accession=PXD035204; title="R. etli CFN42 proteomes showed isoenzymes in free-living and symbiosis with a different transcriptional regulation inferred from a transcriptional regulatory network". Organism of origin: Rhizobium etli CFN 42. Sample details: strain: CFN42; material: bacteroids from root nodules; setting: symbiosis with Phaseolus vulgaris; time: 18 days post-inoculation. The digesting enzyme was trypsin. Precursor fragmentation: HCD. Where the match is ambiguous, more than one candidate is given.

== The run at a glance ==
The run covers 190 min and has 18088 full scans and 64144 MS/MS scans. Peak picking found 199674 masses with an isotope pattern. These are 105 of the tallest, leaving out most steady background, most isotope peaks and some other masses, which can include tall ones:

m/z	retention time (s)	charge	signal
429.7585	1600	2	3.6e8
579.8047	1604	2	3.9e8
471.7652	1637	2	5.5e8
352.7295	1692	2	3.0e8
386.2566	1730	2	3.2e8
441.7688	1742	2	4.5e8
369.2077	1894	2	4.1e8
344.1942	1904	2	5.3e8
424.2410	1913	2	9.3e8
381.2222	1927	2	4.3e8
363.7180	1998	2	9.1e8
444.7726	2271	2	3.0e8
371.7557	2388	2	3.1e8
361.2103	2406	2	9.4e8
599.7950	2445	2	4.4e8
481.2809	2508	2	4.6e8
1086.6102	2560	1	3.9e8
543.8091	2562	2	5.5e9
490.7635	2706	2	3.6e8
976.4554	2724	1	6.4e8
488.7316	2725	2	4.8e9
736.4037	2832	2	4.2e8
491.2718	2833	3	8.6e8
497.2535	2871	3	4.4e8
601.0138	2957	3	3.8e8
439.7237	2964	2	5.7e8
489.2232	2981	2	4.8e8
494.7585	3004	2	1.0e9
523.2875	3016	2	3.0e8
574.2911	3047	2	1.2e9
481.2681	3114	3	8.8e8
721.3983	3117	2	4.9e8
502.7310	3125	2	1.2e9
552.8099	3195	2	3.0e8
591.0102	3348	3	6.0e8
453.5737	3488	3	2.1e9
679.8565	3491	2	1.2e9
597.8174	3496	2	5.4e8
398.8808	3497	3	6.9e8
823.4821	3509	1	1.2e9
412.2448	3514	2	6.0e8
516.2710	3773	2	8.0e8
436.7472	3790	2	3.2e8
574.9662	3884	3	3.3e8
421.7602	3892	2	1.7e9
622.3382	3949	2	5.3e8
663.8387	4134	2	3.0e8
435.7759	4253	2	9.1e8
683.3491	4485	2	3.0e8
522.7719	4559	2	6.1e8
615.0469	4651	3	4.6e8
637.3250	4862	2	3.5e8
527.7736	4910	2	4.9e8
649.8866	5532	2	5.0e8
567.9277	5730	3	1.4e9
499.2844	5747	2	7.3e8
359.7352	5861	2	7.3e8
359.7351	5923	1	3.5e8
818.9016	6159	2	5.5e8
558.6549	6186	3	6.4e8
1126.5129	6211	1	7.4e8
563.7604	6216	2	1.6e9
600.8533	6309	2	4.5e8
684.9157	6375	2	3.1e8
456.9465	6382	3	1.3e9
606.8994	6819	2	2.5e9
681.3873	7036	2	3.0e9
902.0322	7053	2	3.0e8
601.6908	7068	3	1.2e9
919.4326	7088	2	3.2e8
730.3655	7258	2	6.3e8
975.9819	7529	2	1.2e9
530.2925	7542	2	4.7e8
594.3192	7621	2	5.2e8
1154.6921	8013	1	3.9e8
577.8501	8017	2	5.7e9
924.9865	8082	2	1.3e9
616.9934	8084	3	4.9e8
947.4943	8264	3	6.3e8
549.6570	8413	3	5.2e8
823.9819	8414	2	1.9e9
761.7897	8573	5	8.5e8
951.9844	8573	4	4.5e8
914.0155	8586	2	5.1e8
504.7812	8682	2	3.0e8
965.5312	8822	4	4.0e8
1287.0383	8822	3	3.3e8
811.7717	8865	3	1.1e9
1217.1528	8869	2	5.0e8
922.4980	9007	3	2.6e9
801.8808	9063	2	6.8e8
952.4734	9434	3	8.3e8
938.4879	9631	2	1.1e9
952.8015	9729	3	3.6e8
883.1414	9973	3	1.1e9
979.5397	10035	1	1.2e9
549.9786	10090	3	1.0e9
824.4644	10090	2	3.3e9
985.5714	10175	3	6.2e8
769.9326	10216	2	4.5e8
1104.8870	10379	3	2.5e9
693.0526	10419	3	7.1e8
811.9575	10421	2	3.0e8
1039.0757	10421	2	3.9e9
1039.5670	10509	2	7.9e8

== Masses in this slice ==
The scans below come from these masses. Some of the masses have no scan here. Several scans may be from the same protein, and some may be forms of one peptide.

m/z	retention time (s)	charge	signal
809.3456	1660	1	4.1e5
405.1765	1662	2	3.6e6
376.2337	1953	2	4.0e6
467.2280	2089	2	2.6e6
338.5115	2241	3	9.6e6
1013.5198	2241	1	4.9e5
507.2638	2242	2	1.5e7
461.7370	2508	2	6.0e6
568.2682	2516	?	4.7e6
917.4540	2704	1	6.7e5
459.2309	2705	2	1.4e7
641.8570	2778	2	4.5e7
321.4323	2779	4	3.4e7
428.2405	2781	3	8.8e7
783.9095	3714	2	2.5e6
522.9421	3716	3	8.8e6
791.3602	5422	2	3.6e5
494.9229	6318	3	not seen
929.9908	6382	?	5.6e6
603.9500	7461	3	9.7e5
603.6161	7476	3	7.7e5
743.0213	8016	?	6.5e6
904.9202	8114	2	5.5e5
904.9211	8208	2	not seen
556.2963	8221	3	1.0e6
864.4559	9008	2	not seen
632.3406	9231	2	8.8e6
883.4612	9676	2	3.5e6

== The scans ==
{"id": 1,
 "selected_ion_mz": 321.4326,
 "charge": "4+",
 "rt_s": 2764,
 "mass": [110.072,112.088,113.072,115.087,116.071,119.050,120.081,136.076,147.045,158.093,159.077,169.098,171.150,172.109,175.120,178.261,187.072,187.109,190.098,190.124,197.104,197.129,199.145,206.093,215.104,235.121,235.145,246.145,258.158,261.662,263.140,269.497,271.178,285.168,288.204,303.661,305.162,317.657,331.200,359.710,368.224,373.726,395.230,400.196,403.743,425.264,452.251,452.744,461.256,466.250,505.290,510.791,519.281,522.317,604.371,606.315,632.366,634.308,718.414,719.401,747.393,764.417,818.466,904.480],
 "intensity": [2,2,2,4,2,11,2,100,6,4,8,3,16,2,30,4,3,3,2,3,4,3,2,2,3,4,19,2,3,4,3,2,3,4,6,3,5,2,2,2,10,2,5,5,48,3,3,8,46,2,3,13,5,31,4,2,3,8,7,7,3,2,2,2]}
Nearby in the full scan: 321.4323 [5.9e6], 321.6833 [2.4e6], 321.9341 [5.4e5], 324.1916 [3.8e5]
Peak assignments:
136.076	immonium Y
403.743	y7++
461.256	y8++
522.317	y4
175.120	y1
235.145	a2
171.150	int VV-CO
510.791	y9++
368.224	y6++
159.077	int DA-CO
452.744	y8-NH3++
718.414	y6-NH3
288.204	y2
395.230	y7-NH3++
400.196	int DAGR
261.662	y4++
285.168	int AGR
158.093	y1-NH3
235.121	int PH
187.072	int DA
187.109	int VD-CO
215.104	int VD
425.264	y3
263.140	b2
452.251	y8-H2O++
271.178	y2-NH3
505.290	y4-NH3
112.088	immonium R-NH3
359.710	y6-NH3++
904.480	y8-NH3
199.145	int VV
269.497	y7+++
110.072	immonium H
331.200	y5-NH3++
Candidate: YVVDAGRPHIR
Match probability: 99%
Alternatives: n/a
Source protein: Ferredoxin-like protein (RHE_PD00227, Q79BF0)

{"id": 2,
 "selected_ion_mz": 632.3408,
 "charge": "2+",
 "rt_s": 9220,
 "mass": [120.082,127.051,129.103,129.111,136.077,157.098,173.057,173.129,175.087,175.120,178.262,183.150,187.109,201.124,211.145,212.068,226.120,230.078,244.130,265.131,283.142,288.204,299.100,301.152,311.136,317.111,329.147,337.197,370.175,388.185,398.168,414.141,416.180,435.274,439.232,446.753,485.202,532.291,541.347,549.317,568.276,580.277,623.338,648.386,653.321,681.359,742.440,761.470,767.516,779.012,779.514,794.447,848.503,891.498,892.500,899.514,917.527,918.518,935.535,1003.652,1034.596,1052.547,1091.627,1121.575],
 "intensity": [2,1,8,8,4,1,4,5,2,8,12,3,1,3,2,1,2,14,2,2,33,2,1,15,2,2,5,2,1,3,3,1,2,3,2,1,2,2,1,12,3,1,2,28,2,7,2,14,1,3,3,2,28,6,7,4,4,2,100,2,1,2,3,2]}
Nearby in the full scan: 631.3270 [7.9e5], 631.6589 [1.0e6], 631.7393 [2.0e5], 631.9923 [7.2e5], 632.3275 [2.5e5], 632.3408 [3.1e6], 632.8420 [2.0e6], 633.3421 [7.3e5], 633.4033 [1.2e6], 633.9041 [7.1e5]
Peak assignments:
935.535	y8
648.386	y5
848.503	y7
301.152	a4
761.470	y6
230.078	b3
549.317	y4
129.103	int GV-CO
175.120	y1
329.147	b4
173.129	int SI-CO
173.057	b2
917.527	y8-H2O
388.185	a5
201.124	int SI
435.274	y3
1091.627	y10
398.168	b5-H2O
288.204	y2
244.130	int GVS
226.120	int GVS-H2O
416.180	b5
311.136	b4-H2O
623.338	p-H2O++
532.291	y4-NH3
485.202	b6-H2O
120.082	immonium F
1034.596	y9
157.098	int GV
187.109	int VS
212.068	b3-H2O
Candidate: GDGVSSIVNFLR
Match probability: 99%
Alternatives: n/a
Source protein: Urease accessory protein UreG (ureG, Q2K522)

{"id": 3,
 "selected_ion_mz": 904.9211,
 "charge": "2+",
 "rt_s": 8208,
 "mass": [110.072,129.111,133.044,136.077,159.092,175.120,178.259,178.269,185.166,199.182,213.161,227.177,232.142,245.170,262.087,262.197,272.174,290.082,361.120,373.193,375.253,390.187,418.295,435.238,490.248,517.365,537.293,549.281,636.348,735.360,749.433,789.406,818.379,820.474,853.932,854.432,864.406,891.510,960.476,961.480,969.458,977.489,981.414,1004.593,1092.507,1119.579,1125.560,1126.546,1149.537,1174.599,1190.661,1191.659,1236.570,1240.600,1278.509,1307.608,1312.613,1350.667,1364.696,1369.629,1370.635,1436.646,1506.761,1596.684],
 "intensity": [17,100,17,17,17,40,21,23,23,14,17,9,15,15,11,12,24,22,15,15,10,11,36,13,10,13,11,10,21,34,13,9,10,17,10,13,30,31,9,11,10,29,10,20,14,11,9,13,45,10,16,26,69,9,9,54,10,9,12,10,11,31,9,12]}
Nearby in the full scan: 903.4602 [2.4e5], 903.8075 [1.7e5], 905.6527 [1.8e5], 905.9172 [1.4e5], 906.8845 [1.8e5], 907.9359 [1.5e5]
Peak assignments:
1236.570	y10
1307.608	y11
1149.537	y9
175.120	y1
735.360	y5
1436.646	y12
864.406	y6
977.489	y7
272.174	y2
185.166	a2
290.082	int C[+57.0215]E
159.092	immonium W
133.044	immonium C(cam)
213.161	b2
136.077	immonium Y
373.193	b3
361.120	int C[+57.0215]EA
1092.507	y8
435.238	y3
1596.684	y13
262.087	int C[+57.0215]E-CO
549.281	y4
Candidate: VLC[+57.0215]EASGDIEWNYPR
Match probability: 99%
Alternatives: n/a
Source protein: Ferredoxin-like protein (RHE_PD00227, Q79BF0)

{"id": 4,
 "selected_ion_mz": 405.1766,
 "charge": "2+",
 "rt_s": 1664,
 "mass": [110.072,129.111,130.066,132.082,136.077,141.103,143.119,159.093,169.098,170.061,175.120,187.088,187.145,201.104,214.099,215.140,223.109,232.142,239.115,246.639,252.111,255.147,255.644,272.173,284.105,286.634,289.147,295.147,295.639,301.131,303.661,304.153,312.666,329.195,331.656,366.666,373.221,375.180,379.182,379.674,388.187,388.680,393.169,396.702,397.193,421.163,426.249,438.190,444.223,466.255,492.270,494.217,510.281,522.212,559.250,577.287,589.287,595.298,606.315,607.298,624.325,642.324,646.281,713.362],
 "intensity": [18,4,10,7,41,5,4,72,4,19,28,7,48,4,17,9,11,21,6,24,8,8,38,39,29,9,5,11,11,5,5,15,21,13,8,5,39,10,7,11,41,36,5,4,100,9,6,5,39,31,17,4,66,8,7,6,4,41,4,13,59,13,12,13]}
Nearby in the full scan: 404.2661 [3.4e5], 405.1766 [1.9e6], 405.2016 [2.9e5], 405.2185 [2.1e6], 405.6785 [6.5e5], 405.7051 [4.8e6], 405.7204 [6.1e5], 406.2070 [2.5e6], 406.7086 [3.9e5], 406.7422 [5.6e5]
Peak assignments:
136.077	immonium Y
444.223	y4
175.120	y1
232.142	y2
214.099	y4-NH3++
646.281	y6
223.109	a2
559.250	y5
Candidate: YSDPDGR
Match probability: 90%
Alternatives: n/a
Source protein: Probable SAM-dependent methyltransferase protein (RHE_CH03764, Q2K3S3)

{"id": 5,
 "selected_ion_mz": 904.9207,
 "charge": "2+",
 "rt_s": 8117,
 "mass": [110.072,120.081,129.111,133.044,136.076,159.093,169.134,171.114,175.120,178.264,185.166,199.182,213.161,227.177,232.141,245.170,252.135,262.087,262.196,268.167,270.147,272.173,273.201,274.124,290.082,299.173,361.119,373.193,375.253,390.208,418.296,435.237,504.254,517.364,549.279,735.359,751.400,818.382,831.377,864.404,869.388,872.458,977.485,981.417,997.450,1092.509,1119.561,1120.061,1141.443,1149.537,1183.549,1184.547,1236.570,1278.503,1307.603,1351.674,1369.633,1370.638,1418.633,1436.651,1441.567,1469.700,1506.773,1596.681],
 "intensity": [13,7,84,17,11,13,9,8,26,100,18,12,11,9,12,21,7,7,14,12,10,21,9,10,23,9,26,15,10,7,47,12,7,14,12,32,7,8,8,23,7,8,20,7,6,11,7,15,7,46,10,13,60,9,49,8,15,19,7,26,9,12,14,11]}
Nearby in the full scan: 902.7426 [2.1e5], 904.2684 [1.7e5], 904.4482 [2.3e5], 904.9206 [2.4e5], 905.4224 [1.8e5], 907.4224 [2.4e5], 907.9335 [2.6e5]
The same precursor as scan 3, but 2 min earlier. Shared peaks include scan 3's y6, y7, y8, y9, y10, y11, y12 and y13.
Peak assignments:
1236.570	y10
1307.603	y11
1149.537	y9
735.359	y5
175.120	y1
1436.651	y12
361.119	int C[+57.0215]EA
864.404	y6
272.173	y2
977.485	y7
185.166	a2
133.044	immonium C(cam)
373.193	b3
159.093	immonium W
549.279	y4
435.237	y3
1092.509	y8
213.161	b2
136.076	immonium Y
1596.681	y13
1418.633	y12-H2O
Candidate: VLC[+57.0215]EASGDIEWNYPR
Match probability: 99%
Alternatives: n/a
Source protein: Ferredoxin-like protein (RHE_PD00227, Q79BF0)

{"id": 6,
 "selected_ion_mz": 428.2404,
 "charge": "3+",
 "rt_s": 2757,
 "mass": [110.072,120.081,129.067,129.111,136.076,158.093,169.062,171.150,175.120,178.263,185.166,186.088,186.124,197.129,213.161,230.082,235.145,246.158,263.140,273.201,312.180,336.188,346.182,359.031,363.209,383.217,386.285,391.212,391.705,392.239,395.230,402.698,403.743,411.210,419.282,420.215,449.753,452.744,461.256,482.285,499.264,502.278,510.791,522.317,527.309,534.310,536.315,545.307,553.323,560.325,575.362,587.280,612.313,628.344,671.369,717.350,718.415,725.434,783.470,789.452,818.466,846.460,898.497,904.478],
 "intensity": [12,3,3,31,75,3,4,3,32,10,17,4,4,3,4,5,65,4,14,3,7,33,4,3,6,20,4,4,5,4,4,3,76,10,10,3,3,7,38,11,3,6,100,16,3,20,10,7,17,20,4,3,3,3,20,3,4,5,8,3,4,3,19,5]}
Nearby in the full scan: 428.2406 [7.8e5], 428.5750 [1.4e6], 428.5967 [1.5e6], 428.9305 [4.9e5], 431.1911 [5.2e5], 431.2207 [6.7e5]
The same neutral mass as scan 1, in a different charge state and at about the same time. The peaks in common include scan 1's b2, y1, y4, y7++, y8++ and y9++.
Peak assignments:
510.791	y9++
403.743	y7++
136.076	immonium Y
235.145	a2
461.256	y8++
175.120	y1
560.325	y10++
522.317	y4
263.140	b2
110.072	immonium H
452.744	y8-NH3++
502.278	y9-NH3++
904.478	y8-NH3
395.230	y7-NH3++
718.415	y6-NH3
789.452	y7-NH3
129.067	int AG
158.093	y1-NH3
587.280	b6-H2O
Candidate: YVVDAGRPHIR
Match probability: 99%
Alternatives: n/a
Source protein: Ferredoxin-like protein (RHE_PD00227, Q79BF0)

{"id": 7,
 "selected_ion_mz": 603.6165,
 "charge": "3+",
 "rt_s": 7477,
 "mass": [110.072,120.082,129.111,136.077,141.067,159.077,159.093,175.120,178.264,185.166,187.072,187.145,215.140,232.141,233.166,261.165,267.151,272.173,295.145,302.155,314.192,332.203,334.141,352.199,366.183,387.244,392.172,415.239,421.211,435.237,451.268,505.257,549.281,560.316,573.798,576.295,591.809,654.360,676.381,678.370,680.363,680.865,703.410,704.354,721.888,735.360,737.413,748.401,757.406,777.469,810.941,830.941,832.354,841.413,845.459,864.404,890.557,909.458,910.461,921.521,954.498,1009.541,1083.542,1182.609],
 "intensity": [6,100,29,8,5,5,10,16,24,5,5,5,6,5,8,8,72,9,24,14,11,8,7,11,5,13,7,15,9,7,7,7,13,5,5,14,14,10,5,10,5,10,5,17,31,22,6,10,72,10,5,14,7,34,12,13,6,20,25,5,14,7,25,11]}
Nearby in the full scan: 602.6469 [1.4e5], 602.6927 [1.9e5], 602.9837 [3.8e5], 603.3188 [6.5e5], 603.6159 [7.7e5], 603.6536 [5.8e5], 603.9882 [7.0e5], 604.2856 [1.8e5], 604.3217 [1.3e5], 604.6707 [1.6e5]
The same neutral mass as scan 3, in a different charge state, but 12 min earlier. The peaks in common include that scan's y1, y2, y3, y4, y5 and y6.
Peak assignments:
735.360	y5
175.120	y1
549.281	y4
864.404	y6
159.093	immonium W
272.173	y2
136.077	immonium Y
435.237	y3
832.354	b8
185.166	a2
Candidate: VLC[+57.0215]EASGDIEWNYPR
Match probability: 90%
Alternatives: n/a
Source protein: Ferredoxin-like protein (RHE_PD00227, Q79BF0)

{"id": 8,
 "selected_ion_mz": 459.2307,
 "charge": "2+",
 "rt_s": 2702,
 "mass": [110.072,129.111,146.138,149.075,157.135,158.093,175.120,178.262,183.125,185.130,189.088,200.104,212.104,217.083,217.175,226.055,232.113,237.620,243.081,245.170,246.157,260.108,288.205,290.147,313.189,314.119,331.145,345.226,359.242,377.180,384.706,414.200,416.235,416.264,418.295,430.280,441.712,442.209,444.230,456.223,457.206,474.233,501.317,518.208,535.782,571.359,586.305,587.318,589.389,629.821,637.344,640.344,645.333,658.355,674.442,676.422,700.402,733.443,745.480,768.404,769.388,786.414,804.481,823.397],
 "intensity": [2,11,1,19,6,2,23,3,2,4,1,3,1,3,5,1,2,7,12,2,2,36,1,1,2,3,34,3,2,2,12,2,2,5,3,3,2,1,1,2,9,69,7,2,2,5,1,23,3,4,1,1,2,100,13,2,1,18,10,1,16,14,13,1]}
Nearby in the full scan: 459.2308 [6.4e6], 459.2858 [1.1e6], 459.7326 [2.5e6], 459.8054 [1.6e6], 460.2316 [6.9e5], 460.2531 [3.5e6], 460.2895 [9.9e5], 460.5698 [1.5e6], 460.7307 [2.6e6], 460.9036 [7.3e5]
Peak assignments:
658.355	y6
474.233	y4
260.108	b2
331.145	b3
175.120	y1
587.318	y5
769.388	y7-NH3
786.414	y7
384.706	y7-H2O++
243.081	b2-NH3
457.206	y4-NH3
237.620	y4++
157.135	int AL-CO
185.130	int AL
314.119	b3-NH3
200.104	int QA
313.189	int QAL
377.180	y3
232.113	a2
456.223	y4-H2O
158.093	y1-NH3
416.235	a4
290.147	y2
768.404	y7-H2O
444.230	b4
640.344	y6-H2O
Candidate: MQALPSDR
Match probability: 99%
Alternatives: n/a
Source protein: Urease accessory protein UreG (ureG, Q2K522)

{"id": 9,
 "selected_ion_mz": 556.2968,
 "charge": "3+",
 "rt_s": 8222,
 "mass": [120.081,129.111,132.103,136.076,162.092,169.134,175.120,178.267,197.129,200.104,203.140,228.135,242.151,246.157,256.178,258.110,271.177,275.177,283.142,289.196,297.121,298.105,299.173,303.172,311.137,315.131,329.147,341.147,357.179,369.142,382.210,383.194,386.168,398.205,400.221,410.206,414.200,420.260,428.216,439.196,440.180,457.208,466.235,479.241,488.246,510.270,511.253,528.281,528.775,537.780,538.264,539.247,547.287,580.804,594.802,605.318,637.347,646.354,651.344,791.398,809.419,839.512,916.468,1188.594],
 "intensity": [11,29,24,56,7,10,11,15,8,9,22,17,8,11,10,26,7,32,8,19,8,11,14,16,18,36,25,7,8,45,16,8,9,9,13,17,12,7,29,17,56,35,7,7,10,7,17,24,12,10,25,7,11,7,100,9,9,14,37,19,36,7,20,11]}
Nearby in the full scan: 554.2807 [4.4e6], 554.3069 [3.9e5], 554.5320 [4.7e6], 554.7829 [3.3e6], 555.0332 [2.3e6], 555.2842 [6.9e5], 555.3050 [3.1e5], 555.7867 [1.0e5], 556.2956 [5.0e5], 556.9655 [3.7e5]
Peak assignments:
594.802	b10++
136.076	immonium Y
651.344	b11++
132.103	y1
203.140	y2
791.398	b6
528.775	b9-H2O++
1188.594	b10
537.780	b9++
256.178	b2
488.246	b8++
605.318	b5
398.205	int PSVN
479.241	b8-H2O++
Candidate: VRPHDWPSVNLYAL
Match probability: 99%
Alternatives: n/a
Source protein: Ferredoxin-like protein (RHE_PD00227, Q79BF0)

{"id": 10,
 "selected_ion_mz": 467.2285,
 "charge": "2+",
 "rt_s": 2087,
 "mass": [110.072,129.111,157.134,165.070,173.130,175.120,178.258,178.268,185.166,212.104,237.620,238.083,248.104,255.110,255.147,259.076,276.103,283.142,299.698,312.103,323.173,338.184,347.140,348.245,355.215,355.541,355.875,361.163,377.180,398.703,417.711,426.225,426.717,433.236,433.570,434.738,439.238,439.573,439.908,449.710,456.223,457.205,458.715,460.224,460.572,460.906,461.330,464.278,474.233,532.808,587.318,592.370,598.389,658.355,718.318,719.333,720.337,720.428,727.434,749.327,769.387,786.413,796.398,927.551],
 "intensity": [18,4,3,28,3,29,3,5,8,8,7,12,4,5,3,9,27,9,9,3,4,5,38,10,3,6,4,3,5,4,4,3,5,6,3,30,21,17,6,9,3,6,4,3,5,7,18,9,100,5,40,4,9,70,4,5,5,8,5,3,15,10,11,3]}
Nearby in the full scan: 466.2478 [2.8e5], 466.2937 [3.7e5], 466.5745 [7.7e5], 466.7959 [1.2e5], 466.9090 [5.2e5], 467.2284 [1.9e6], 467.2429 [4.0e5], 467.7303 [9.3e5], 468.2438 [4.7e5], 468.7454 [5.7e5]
Compared with scan 8, the neutral mass is about 16.00 Da heavier. Shared peaks include that scan's y1, y3, y4, y4++, y5, y6 and y7. Shifted by that mass: scan 8's b2 to 276.103, b3 to 347.140, b4 to 460.224.
Peak assignments:
474.233	y4
658.355	y6
587.318	y5
347.140	b3
175.120	y1
276.103	b2
769.387	y7-NH3
786.413	y7
259.076	b2-NH3
283.142	b3-CH4SO
212.104	b2-CH4SO
237.620	y4++
457.205	y4-NH3
377.180	y3
458.715	p-NH3++
248.104	a2
460.224	b4
456.223	y4-H2O
Candidate: M[+15.9949]QALPSDR
Match probability: 99%
Alternatives: n/a
Source protein: Urease accessory protein UreG (ureG, Q2K522)

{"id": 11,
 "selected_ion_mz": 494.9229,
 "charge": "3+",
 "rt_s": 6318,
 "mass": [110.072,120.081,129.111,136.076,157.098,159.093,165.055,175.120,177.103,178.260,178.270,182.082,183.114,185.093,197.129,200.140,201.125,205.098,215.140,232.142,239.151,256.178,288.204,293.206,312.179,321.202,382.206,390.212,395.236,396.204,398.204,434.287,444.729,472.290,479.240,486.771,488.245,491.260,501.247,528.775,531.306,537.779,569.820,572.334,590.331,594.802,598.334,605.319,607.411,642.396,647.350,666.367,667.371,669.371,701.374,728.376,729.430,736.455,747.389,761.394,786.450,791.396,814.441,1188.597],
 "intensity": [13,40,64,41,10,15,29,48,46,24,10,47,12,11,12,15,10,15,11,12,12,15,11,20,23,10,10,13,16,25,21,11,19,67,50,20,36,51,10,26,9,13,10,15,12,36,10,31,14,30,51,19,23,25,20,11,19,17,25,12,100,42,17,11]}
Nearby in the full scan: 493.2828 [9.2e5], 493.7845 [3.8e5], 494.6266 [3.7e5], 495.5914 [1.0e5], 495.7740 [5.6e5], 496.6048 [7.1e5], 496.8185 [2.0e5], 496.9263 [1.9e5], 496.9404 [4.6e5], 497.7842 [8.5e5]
Compared with scan 9, this peptide measures about 184.12 Da lighter. The peaks in common include that scan's b2, b5, b6, b8++, b9++, b10 and b10++.
Peak assignments:
479.240	b8-H2O++
182.082	y1
791.396	b6
136.076	immonium Y
488.245	b8++
594.802	b10++
605.319	b5
528.775	b9-H2O++
396.204	b6++
398.204	int PSVN
444.729	b7++
256.178	b2
159.093	immonium W
537.779	b9++
110.072	immonium H
239.151	b2-NH3
1188.597	b10
Candidate: VRPHDWPSVNLY
Match probability: 99%
Alternatives: n/a
Source protein: Ferredoxin-like protein (RHE_PD00227, Q79BF0)

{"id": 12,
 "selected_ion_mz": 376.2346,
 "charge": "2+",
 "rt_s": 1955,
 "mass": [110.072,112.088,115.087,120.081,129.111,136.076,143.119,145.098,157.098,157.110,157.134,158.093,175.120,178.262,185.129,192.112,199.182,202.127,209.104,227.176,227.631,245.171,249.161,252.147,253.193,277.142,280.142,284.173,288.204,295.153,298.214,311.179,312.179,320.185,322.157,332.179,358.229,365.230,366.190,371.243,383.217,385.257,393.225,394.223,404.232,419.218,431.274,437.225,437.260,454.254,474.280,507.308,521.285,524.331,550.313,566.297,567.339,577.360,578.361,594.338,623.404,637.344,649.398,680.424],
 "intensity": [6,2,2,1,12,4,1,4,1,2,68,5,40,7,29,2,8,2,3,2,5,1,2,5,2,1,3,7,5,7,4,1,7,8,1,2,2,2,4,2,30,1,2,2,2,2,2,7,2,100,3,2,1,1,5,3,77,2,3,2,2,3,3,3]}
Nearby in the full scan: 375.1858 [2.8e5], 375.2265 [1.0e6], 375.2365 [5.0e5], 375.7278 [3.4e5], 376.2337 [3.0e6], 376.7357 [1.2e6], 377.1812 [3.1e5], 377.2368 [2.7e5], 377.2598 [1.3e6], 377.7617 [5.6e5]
Peak assignments:
454.254	y4
567.339	y5
157.134	a2
175.120	y1
383.217	y3
185.129	b2
199.182	int LI-CO
312.179	y2
295.153	y2-NH3
284.173	y5++
437.225	y4-NH3
110.072	immonium H
158.093	y1-NH3
550.313	y5-NH3
227.631	y4++
298.214	b3
366.190	y3-NH3
280.142	int AAH
680.424	y6
209.104	int AH
393.225	int IAAH
227.176	int LI
112.088	immonium R-NH3
157.110	y1-H2O
Candidate: ALIAAHR
Match probability: 99%
Alternatives: n/a
Source protein: Probable SAM-dependent methyltransferase protein (RHE_CH03764, Q2K3S3)

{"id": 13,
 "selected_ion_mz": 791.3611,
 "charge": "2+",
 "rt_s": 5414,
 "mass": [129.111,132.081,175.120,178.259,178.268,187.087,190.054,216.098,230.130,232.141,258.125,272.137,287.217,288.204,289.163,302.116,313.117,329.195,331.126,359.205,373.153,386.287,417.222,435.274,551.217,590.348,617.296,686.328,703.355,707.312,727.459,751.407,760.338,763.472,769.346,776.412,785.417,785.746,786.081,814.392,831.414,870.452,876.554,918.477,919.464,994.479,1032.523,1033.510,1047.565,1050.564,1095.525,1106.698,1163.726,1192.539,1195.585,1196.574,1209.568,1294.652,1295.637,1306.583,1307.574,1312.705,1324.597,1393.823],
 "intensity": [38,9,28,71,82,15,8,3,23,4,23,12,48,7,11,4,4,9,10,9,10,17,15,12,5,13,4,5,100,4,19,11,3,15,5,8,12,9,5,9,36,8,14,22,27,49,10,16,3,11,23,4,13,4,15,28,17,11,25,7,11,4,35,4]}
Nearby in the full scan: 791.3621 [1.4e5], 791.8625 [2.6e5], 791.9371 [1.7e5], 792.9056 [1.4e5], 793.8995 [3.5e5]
Peak assignments:
703.355	y6
994.479	y8
831.414	y7
1324.597	y11
175.120	y1
258.125	b2
1095.525	y9
230.130	a2
1209.568	y10
1307.574	y11-NH3
373.153	b3
331.126	int DNT
814.392	y7-NH3
329.195	y3
1306.583	y11-H2O
686.328	y6-NH3
1192.539	y10-NH3
313.117	int DNT-H2O
Candidate: AWDNTYQPNYGPR
Match probability: 99%
Alternatives: n/a
Source protein: Lectin-like protein BA14k (RHE_CH02573, Q2K739)

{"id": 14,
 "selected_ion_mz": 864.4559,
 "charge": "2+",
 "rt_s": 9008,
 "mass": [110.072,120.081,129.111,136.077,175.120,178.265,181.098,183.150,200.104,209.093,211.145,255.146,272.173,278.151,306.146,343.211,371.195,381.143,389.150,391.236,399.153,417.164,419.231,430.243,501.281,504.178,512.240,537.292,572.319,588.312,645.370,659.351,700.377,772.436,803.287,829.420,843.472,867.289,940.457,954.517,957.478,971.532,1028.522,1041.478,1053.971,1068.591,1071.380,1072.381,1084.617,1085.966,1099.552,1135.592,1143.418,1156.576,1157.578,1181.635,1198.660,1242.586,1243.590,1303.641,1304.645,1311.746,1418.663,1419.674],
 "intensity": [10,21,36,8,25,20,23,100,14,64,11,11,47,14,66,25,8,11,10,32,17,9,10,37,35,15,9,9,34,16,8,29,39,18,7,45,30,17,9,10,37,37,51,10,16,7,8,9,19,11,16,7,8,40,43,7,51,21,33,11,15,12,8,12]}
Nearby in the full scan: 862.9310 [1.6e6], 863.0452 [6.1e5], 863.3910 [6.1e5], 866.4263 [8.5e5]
Peak assignments:
1198.660	y11
971.532	y9
843.472	y8
659.351	y6
175.120	y1
1084.617	y10
772.436	y7
399.153	b4-H2O
588.312	y5
1311.746	y12
417.164	b4
512.240	b5-H2O
1181.635	y11-NH3
Candidate: EDATINLQAIAGLNER
Match probability: 99%
Alternatives: n/a
Source protein: Urease accessory protein UreG (ureG, Q2K522)

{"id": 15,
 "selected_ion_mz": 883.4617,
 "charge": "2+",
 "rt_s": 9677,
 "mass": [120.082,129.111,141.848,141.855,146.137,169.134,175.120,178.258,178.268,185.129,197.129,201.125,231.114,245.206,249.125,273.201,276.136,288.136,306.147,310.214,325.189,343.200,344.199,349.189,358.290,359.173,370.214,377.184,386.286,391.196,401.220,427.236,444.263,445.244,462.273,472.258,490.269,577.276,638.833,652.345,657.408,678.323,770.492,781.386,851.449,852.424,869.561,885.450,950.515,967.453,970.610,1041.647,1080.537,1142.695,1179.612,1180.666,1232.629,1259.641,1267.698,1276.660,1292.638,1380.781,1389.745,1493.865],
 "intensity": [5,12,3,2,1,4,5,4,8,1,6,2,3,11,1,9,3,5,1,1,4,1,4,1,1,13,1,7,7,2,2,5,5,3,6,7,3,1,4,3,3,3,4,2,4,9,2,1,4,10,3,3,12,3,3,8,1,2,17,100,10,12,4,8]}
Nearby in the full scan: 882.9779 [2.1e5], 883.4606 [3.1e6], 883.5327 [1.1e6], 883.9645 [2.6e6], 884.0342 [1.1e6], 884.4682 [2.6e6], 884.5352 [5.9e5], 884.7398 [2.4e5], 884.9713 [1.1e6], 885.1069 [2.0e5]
Peak assignments:
1276.660	y11
359.173	b4-H2O
1080.537	y9
967.453	y8
852.424	y7
377.184	b4
472.258	b5-H2O
197.129	int PV
462.273	a5
120.082	immonium F
288.136	int GFT-H2O
175.120	y1
638.833	y11++
169.134	int PV-CO
1389.745	y12
490.269	b5
1179.612	y10
231.114	int FT-H2O
652.345	y5
276.136	b3
201.125	int TV
781.386	y6
1259.641	y11-NH3
349.189	a4
310.214	int LPV
306.147	int GFT
249.125	int FT
Candidate: AGFTLPVIDAENYTVR
Match probability: 99%
Alternatives: n/a
Source protein: Probable SAM-dependent methyltransferase protein (RHE_CH03764, Q2K3S3)

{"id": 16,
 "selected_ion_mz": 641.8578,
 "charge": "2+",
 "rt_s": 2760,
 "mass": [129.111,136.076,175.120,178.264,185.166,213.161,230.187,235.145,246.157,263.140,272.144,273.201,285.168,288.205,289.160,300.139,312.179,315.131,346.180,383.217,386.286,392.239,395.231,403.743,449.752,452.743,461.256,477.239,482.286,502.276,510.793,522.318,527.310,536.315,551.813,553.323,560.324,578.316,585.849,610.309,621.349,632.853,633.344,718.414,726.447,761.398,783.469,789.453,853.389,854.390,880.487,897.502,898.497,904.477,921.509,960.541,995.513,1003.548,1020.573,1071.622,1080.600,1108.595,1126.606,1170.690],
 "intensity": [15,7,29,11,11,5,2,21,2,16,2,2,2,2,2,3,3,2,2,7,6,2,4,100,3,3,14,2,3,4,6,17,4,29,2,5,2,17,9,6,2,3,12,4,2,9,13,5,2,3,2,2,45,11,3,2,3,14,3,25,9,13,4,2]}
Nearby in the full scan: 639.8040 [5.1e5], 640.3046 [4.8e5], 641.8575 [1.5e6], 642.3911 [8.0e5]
Same neutral mass as scan 1, in a different charge state and at about the same time. Shared peaks include scan 1's b2, y1, y2, y4, y7++, y8++ and y9++.
Peak assignments:
403.743	y7++
175.120	y1
235.145	a2
522.318	y4
263.140	b2
1003.548	y9-NH3
461.256	y8++
1108.595	b10
633.344	p-NH3++
904.477	y8-NH3
761.398	b7
1080.600	a10
136.076	immonium Y
510.793	y9++
789.453	y7-NH3
502.276	y9-NH3++
718.414	y6-NH3
395.231	y7-NH3++
632.853	p-H2O++
995.513	b9
452.743	y8-NH3++
921.509	y8
1020.573	y9
285.168	int AGR
288.205	y2
551.813	y10-NH3++
560.324	y10++
477.239	b4
Candidate: YVVDAGRPHIR
Match probability: 99%
Alternatives: n/a
Source protein: Ferredoxin-like protein (RHE_PD00227, Q79BF0)

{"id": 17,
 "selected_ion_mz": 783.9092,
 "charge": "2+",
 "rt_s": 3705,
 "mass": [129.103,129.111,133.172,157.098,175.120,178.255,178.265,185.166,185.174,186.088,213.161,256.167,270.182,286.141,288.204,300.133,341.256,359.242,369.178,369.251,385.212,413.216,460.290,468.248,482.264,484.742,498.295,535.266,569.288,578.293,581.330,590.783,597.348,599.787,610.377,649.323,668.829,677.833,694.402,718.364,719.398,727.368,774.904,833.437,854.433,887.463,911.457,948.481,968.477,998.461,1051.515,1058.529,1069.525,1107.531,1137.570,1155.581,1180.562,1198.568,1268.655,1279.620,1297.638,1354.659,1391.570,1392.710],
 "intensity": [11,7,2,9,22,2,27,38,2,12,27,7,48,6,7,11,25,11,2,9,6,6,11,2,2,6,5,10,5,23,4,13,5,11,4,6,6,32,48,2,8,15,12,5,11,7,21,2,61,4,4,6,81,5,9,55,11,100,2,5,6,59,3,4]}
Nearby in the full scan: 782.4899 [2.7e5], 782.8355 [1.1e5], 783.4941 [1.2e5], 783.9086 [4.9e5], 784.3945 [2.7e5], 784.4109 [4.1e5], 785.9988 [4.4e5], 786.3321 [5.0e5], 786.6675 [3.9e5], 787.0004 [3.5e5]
Peak assignments:
1198.568	y11
1069.525	y10
968.477	y9
1354.659	y13
270.182	b3
694.402	y6
185.166	a2
677.833	y13++
213.161	b2
341.256	a4
175.120	y1
911.457	y8
727.368	y14++
590.783	y11-H2O++
774.904	p-H2O++
359.242	y3
599.787	y11++
129.103	int VG-CO
460.290	y4
1180.562	y11-H2O
854.433	y7
535.266	y10++
157.098	int VG
369.251	b4
288.204	y2
256.167	int VGV
668.829	y13-H2O++
484.742	y9++
286.141	int GVE
385.212	int VGVE
649.323	y12++
1297.638	y12
1279.620	b13
1107.531	b11
498.295	b5
597.348	y5
581.330	b6-H2O
1051.515	y10-H2O
1392.710	b14
718.364	y14-H2O++
Candidate: IVGVETGGC[+57.0215]PHTAIR
Match probability: 99%
Alternatives: n/a
Source protein: Urease accessory protein UreG (ureG, Q2K522)

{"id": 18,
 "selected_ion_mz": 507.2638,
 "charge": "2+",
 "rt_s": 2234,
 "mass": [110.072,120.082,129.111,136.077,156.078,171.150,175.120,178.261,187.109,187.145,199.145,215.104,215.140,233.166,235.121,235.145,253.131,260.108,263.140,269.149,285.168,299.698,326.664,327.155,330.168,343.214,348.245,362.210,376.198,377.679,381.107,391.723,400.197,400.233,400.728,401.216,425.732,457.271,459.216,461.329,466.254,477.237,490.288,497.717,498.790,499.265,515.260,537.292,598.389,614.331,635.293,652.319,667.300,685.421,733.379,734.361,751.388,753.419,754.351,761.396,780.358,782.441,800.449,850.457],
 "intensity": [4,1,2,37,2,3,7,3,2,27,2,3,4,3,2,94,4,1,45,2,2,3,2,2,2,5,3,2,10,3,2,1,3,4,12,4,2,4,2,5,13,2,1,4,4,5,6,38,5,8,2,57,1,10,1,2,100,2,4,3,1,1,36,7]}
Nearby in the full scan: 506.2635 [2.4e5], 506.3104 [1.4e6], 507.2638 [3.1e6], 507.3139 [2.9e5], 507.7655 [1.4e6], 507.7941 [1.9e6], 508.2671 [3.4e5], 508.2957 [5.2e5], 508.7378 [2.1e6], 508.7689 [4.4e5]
Compared with scan 6, the neutral mass is about 269.19 Da lighter. Recurring here: scan 6's b2. Shifted by that mass, divided by the ion's charge: scan 6's y4 to 253.131 (y2 here), y7++ to 269.149 (y5++ here), y8++ to 326.664 (y6++ here), y9++ to 376.198 (y7++ here), y10++ to 425.732 (y8++ here).
Peak assignments:
751.388	y7
235.145	a2
652.319	y6
263.140	b2
537.292	y5
136.077	immonium Y
466.254	y4
376.198	y7++
850.457	y8
253.131	y2
110.072	immonium H
215.104	int VD
171.150	int VV-CO
761.396	b7
400.197	int DAGR
425.732	y8++
235.121	y2-H2O
734.361	y7-NH3
285.168	int AGR
269.149	y5++
635.293	y6-NH3
362.210	b3
187.109	int VD-CO
326.664	y6++
199.145	int VV
156.078	y1
477.237	b4
733.379	y7-H2O
Candidate: YVVDAGRPH
Match probability: 99%
Alternatives: n/a
Source protein: Ferredoxin-like protein (RHE_PD00227, Q79BF0)

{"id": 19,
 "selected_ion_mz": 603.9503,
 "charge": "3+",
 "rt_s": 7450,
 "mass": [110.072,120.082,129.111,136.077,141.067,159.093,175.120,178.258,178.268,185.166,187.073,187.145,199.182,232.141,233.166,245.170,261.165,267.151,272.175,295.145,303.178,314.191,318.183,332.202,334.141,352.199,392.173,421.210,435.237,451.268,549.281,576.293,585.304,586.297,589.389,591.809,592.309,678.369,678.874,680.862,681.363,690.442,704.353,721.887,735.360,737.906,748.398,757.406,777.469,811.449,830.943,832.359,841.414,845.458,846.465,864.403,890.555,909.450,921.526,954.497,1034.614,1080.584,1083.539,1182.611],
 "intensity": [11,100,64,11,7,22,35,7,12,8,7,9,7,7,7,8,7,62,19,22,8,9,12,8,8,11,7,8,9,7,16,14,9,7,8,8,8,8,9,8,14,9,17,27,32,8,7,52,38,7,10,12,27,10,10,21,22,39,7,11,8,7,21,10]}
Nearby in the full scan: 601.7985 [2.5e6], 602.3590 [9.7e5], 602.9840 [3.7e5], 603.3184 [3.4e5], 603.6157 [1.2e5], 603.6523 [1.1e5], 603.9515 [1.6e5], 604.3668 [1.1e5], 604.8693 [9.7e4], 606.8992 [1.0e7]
Peak assignments:
175.120	y1
735.360	y5
159.093	immonium W
864.403	y6
272.175	y2
549.281	y4
832.359	b8
136.077	immonium Y
435.237	y3
185.166	a2
Candidate: VLC[+57.0215]EASGDIEWNYPR picked at isotope +1
Match probability: 99%
Alternatives: n/a
Source protein: Ferredoxin-like protein (RHE_PD00227, Q79BF0)

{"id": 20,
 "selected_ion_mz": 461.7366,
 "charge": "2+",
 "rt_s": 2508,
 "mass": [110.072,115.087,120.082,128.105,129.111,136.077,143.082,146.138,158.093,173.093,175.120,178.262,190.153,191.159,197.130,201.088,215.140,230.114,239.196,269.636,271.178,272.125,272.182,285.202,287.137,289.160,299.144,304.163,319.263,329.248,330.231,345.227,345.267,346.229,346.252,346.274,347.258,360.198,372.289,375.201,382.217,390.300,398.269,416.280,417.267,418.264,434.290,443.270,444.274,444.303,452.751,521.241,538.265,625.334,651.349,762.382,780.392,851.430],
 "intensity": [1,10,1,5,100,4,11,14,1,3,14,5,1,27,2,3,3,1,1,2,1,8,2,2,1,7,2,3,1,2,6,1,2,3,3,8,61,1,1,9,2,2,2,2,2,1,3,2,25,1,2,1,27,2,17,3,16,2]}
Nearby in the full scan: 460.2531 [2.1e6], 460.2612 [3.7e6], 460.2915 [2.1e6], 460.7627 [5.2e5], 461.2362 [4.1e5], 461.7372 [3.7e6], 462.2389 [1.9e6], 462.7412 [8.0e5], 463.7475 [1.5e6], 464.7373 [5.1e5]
Peak assignments:
538.265	y4
651.349	y5
780.392	y6
175.120	y1
143.082	b2
115.087	a2
375.201	y3
272.125	b3
136.077	immonium Y
762.382	y6-H2O
304.163	y2
851.430	y7
269.636	y4++
158.093	y1-NH3
521.241	y4-NH3
287.137	y2-NH3
Candidate: AAEIYAER
Match probability: 99%
Alternatives: n/a
Source protein: Probable SAM-dependent methyltransferase protein (RHE_CH03764, Q2K3S3)

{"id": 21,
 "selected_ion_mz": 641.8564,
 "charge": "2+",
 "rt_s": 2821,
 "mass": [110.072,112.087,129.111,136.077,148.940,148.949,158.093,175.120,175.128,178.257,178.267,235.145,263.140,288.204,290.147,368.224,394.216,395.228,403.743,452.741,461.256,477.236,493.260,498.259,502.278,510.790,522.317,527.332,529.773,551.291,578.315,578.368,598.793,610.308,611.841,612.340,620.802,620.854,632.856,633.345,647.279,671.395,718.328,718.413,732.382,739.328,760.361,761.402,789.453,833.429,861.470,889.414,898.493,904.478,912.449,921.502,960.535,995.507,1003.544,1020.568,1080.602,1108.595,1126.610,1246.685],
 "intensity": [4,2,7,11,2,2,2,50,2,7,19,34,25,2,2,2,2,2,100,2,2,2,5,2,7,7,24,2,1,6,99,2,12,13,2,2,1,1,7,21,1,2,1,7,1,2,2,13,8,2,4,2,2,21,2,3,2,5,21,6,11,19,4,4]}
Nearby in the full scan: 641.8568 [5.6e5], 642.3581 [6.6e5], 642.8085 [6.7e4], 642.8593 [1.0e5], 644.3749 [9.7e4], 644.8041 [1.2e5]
The same neutral mass as scan 6, at another charge. Recurring here: scan 6's b2, y1, y4, y7++, y8++ and y9++.
Peak assignments:
403.743	y7++
175.120	y1
235.145	a2
263.140	b2
522.317	y4
1003.544	y9-NH3
904.478	y8-NH3
633.345	p-NH3++
1108.595	b10
761.402	b7
1080.602	a10
136.077	immonium Y
789.453	y7-NH3
502.278	y9-NH3++
510.790	y9++
632.856	p-H2O++
718.413	y6-NH3
1020.568	y9
995.507	b9
110.072	immonium H
921.502	y8
288.204	y2
477.236	b4
461.256	y8++
498.259	b9++
158.093	y1-NH3
368.224	y6++
452.741	y8-NH3++
112.087	immonium R-NH3
395.228	y7-NH3++
Candidate: YVVDAGRPHIR
Match probability: 99%
Alternatives: n/a
Source protein: Ferredoxin-like protein (RHE_PD00227, Q79BF0)

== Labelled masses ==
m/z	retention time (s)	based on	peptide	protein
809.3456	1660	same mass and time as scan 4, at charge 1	YSDPDGR	Probable SAM-dependent methyltransferase protein (Q2K3S3)
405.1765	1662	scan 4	YSDPDGR	Probable SAM-dependent methyltransferase protein (Q2K3S3)
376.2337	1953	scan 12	ALIAAHR	Probable SAM-dependent methyltransferase protein (Q2K3S3)
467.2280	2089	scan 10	M[+15.9949]QALPSDR	ureG
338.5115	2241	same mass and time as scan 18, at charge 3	YVVDAGRPH	Ferredoxin-like protein (Q79BF0)
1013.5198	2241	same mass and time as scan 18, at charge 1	YVVDAGRPH	Ferredoxin-like protein (Q79BF0)
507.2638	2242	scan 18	YVVDAGRPH	Ferredoxin-like protein (Q79BF0)
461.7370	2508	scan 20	AAEIYAER	Probable SAM-dependent methyltransferase protein (Q2K3S3)
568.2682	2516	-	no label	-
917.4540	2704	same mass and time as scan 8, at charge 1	MQALPSDR	ureG
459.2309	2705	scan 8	MQALPSDR	ureG
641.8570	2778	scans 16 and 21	YVVDAGRPHIR	Ferredoxin-like protein (Q79BF0)
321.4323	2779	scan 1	YVVDAGRPHIR	Ferredoxin-like protein (Q79BF0)
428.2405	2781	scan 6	YVVDAGRPHIR	Ferredoxin-like protein (Q79BF0)
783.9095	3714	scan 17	IVGVETGGC[+57.0215]PHTAIR	ureG
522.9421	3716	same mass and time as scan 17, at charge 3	IVGVETGGC[+57.0215]PHTAIR	ureG
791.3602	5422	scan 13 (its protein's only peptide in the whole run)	AWDNTYQPNYGPR	Lectin-like protein BA14k (Q2K739) (rests on one peptide)
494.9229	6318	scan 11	VRPHDWPSVNLY	Ferredoxin-like protein (Q79BF0)
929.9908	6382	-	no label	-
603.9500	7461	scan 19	VLC[+57.0215]EASGDIEWNYPR picked at isotope +1	Ferredoxin-like protein (Q79BF0)
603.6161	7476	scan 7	VLC[+57.0215]EASGDIEWNYPR	Ferredoxin-like protein (Q79BF0)
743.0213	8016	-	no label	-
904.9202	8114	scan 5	VLC[+57.0215]EASGDIEWNYPR	Ferredoxin-like protein (Q79BF0)
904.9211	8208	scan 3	VLC[+57.0215]EASGDIEWNYPR	Ferredoxin-like protein (Q79BF0)
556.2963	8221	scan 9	VRPHDWPSVNLYAL	Ferredoxin-like protein (Q79BF0)
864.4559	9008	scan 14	EDATINLQAIAGLNER	ureG
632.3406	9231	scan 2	GDGVSSIVNFLR	ureG
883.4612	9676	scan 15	AGFTLPVIDAENYTVR	Probable SAM-dependent methyltransferase protein (Q2K3S3)

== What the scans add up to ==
- Scans 1, 3, 5, 6, 7, 9, 11, 16, 18, 19 and 21: 5 peptides of Ferredoxin-like protein (RHE_PD00227, Q79BF0). These scans cover residues 19-43 and 75-89 of its 99 residues.
- Scans 2, 8, 10, 14 and 17: 4 peptides of Urease accessory protein UreG (ureG, Q2K522). These scans cover residues 56-94 and 187-198 of its 203 residues.
- Scans 4, 12, 15 and 20: 4 peptides of Probable SAM-dependent methyltransferase protein (RHE_CH03764, Q2K3S3). These scans cover residues 8-14, 184-199 and 235-249 of its 294 residues.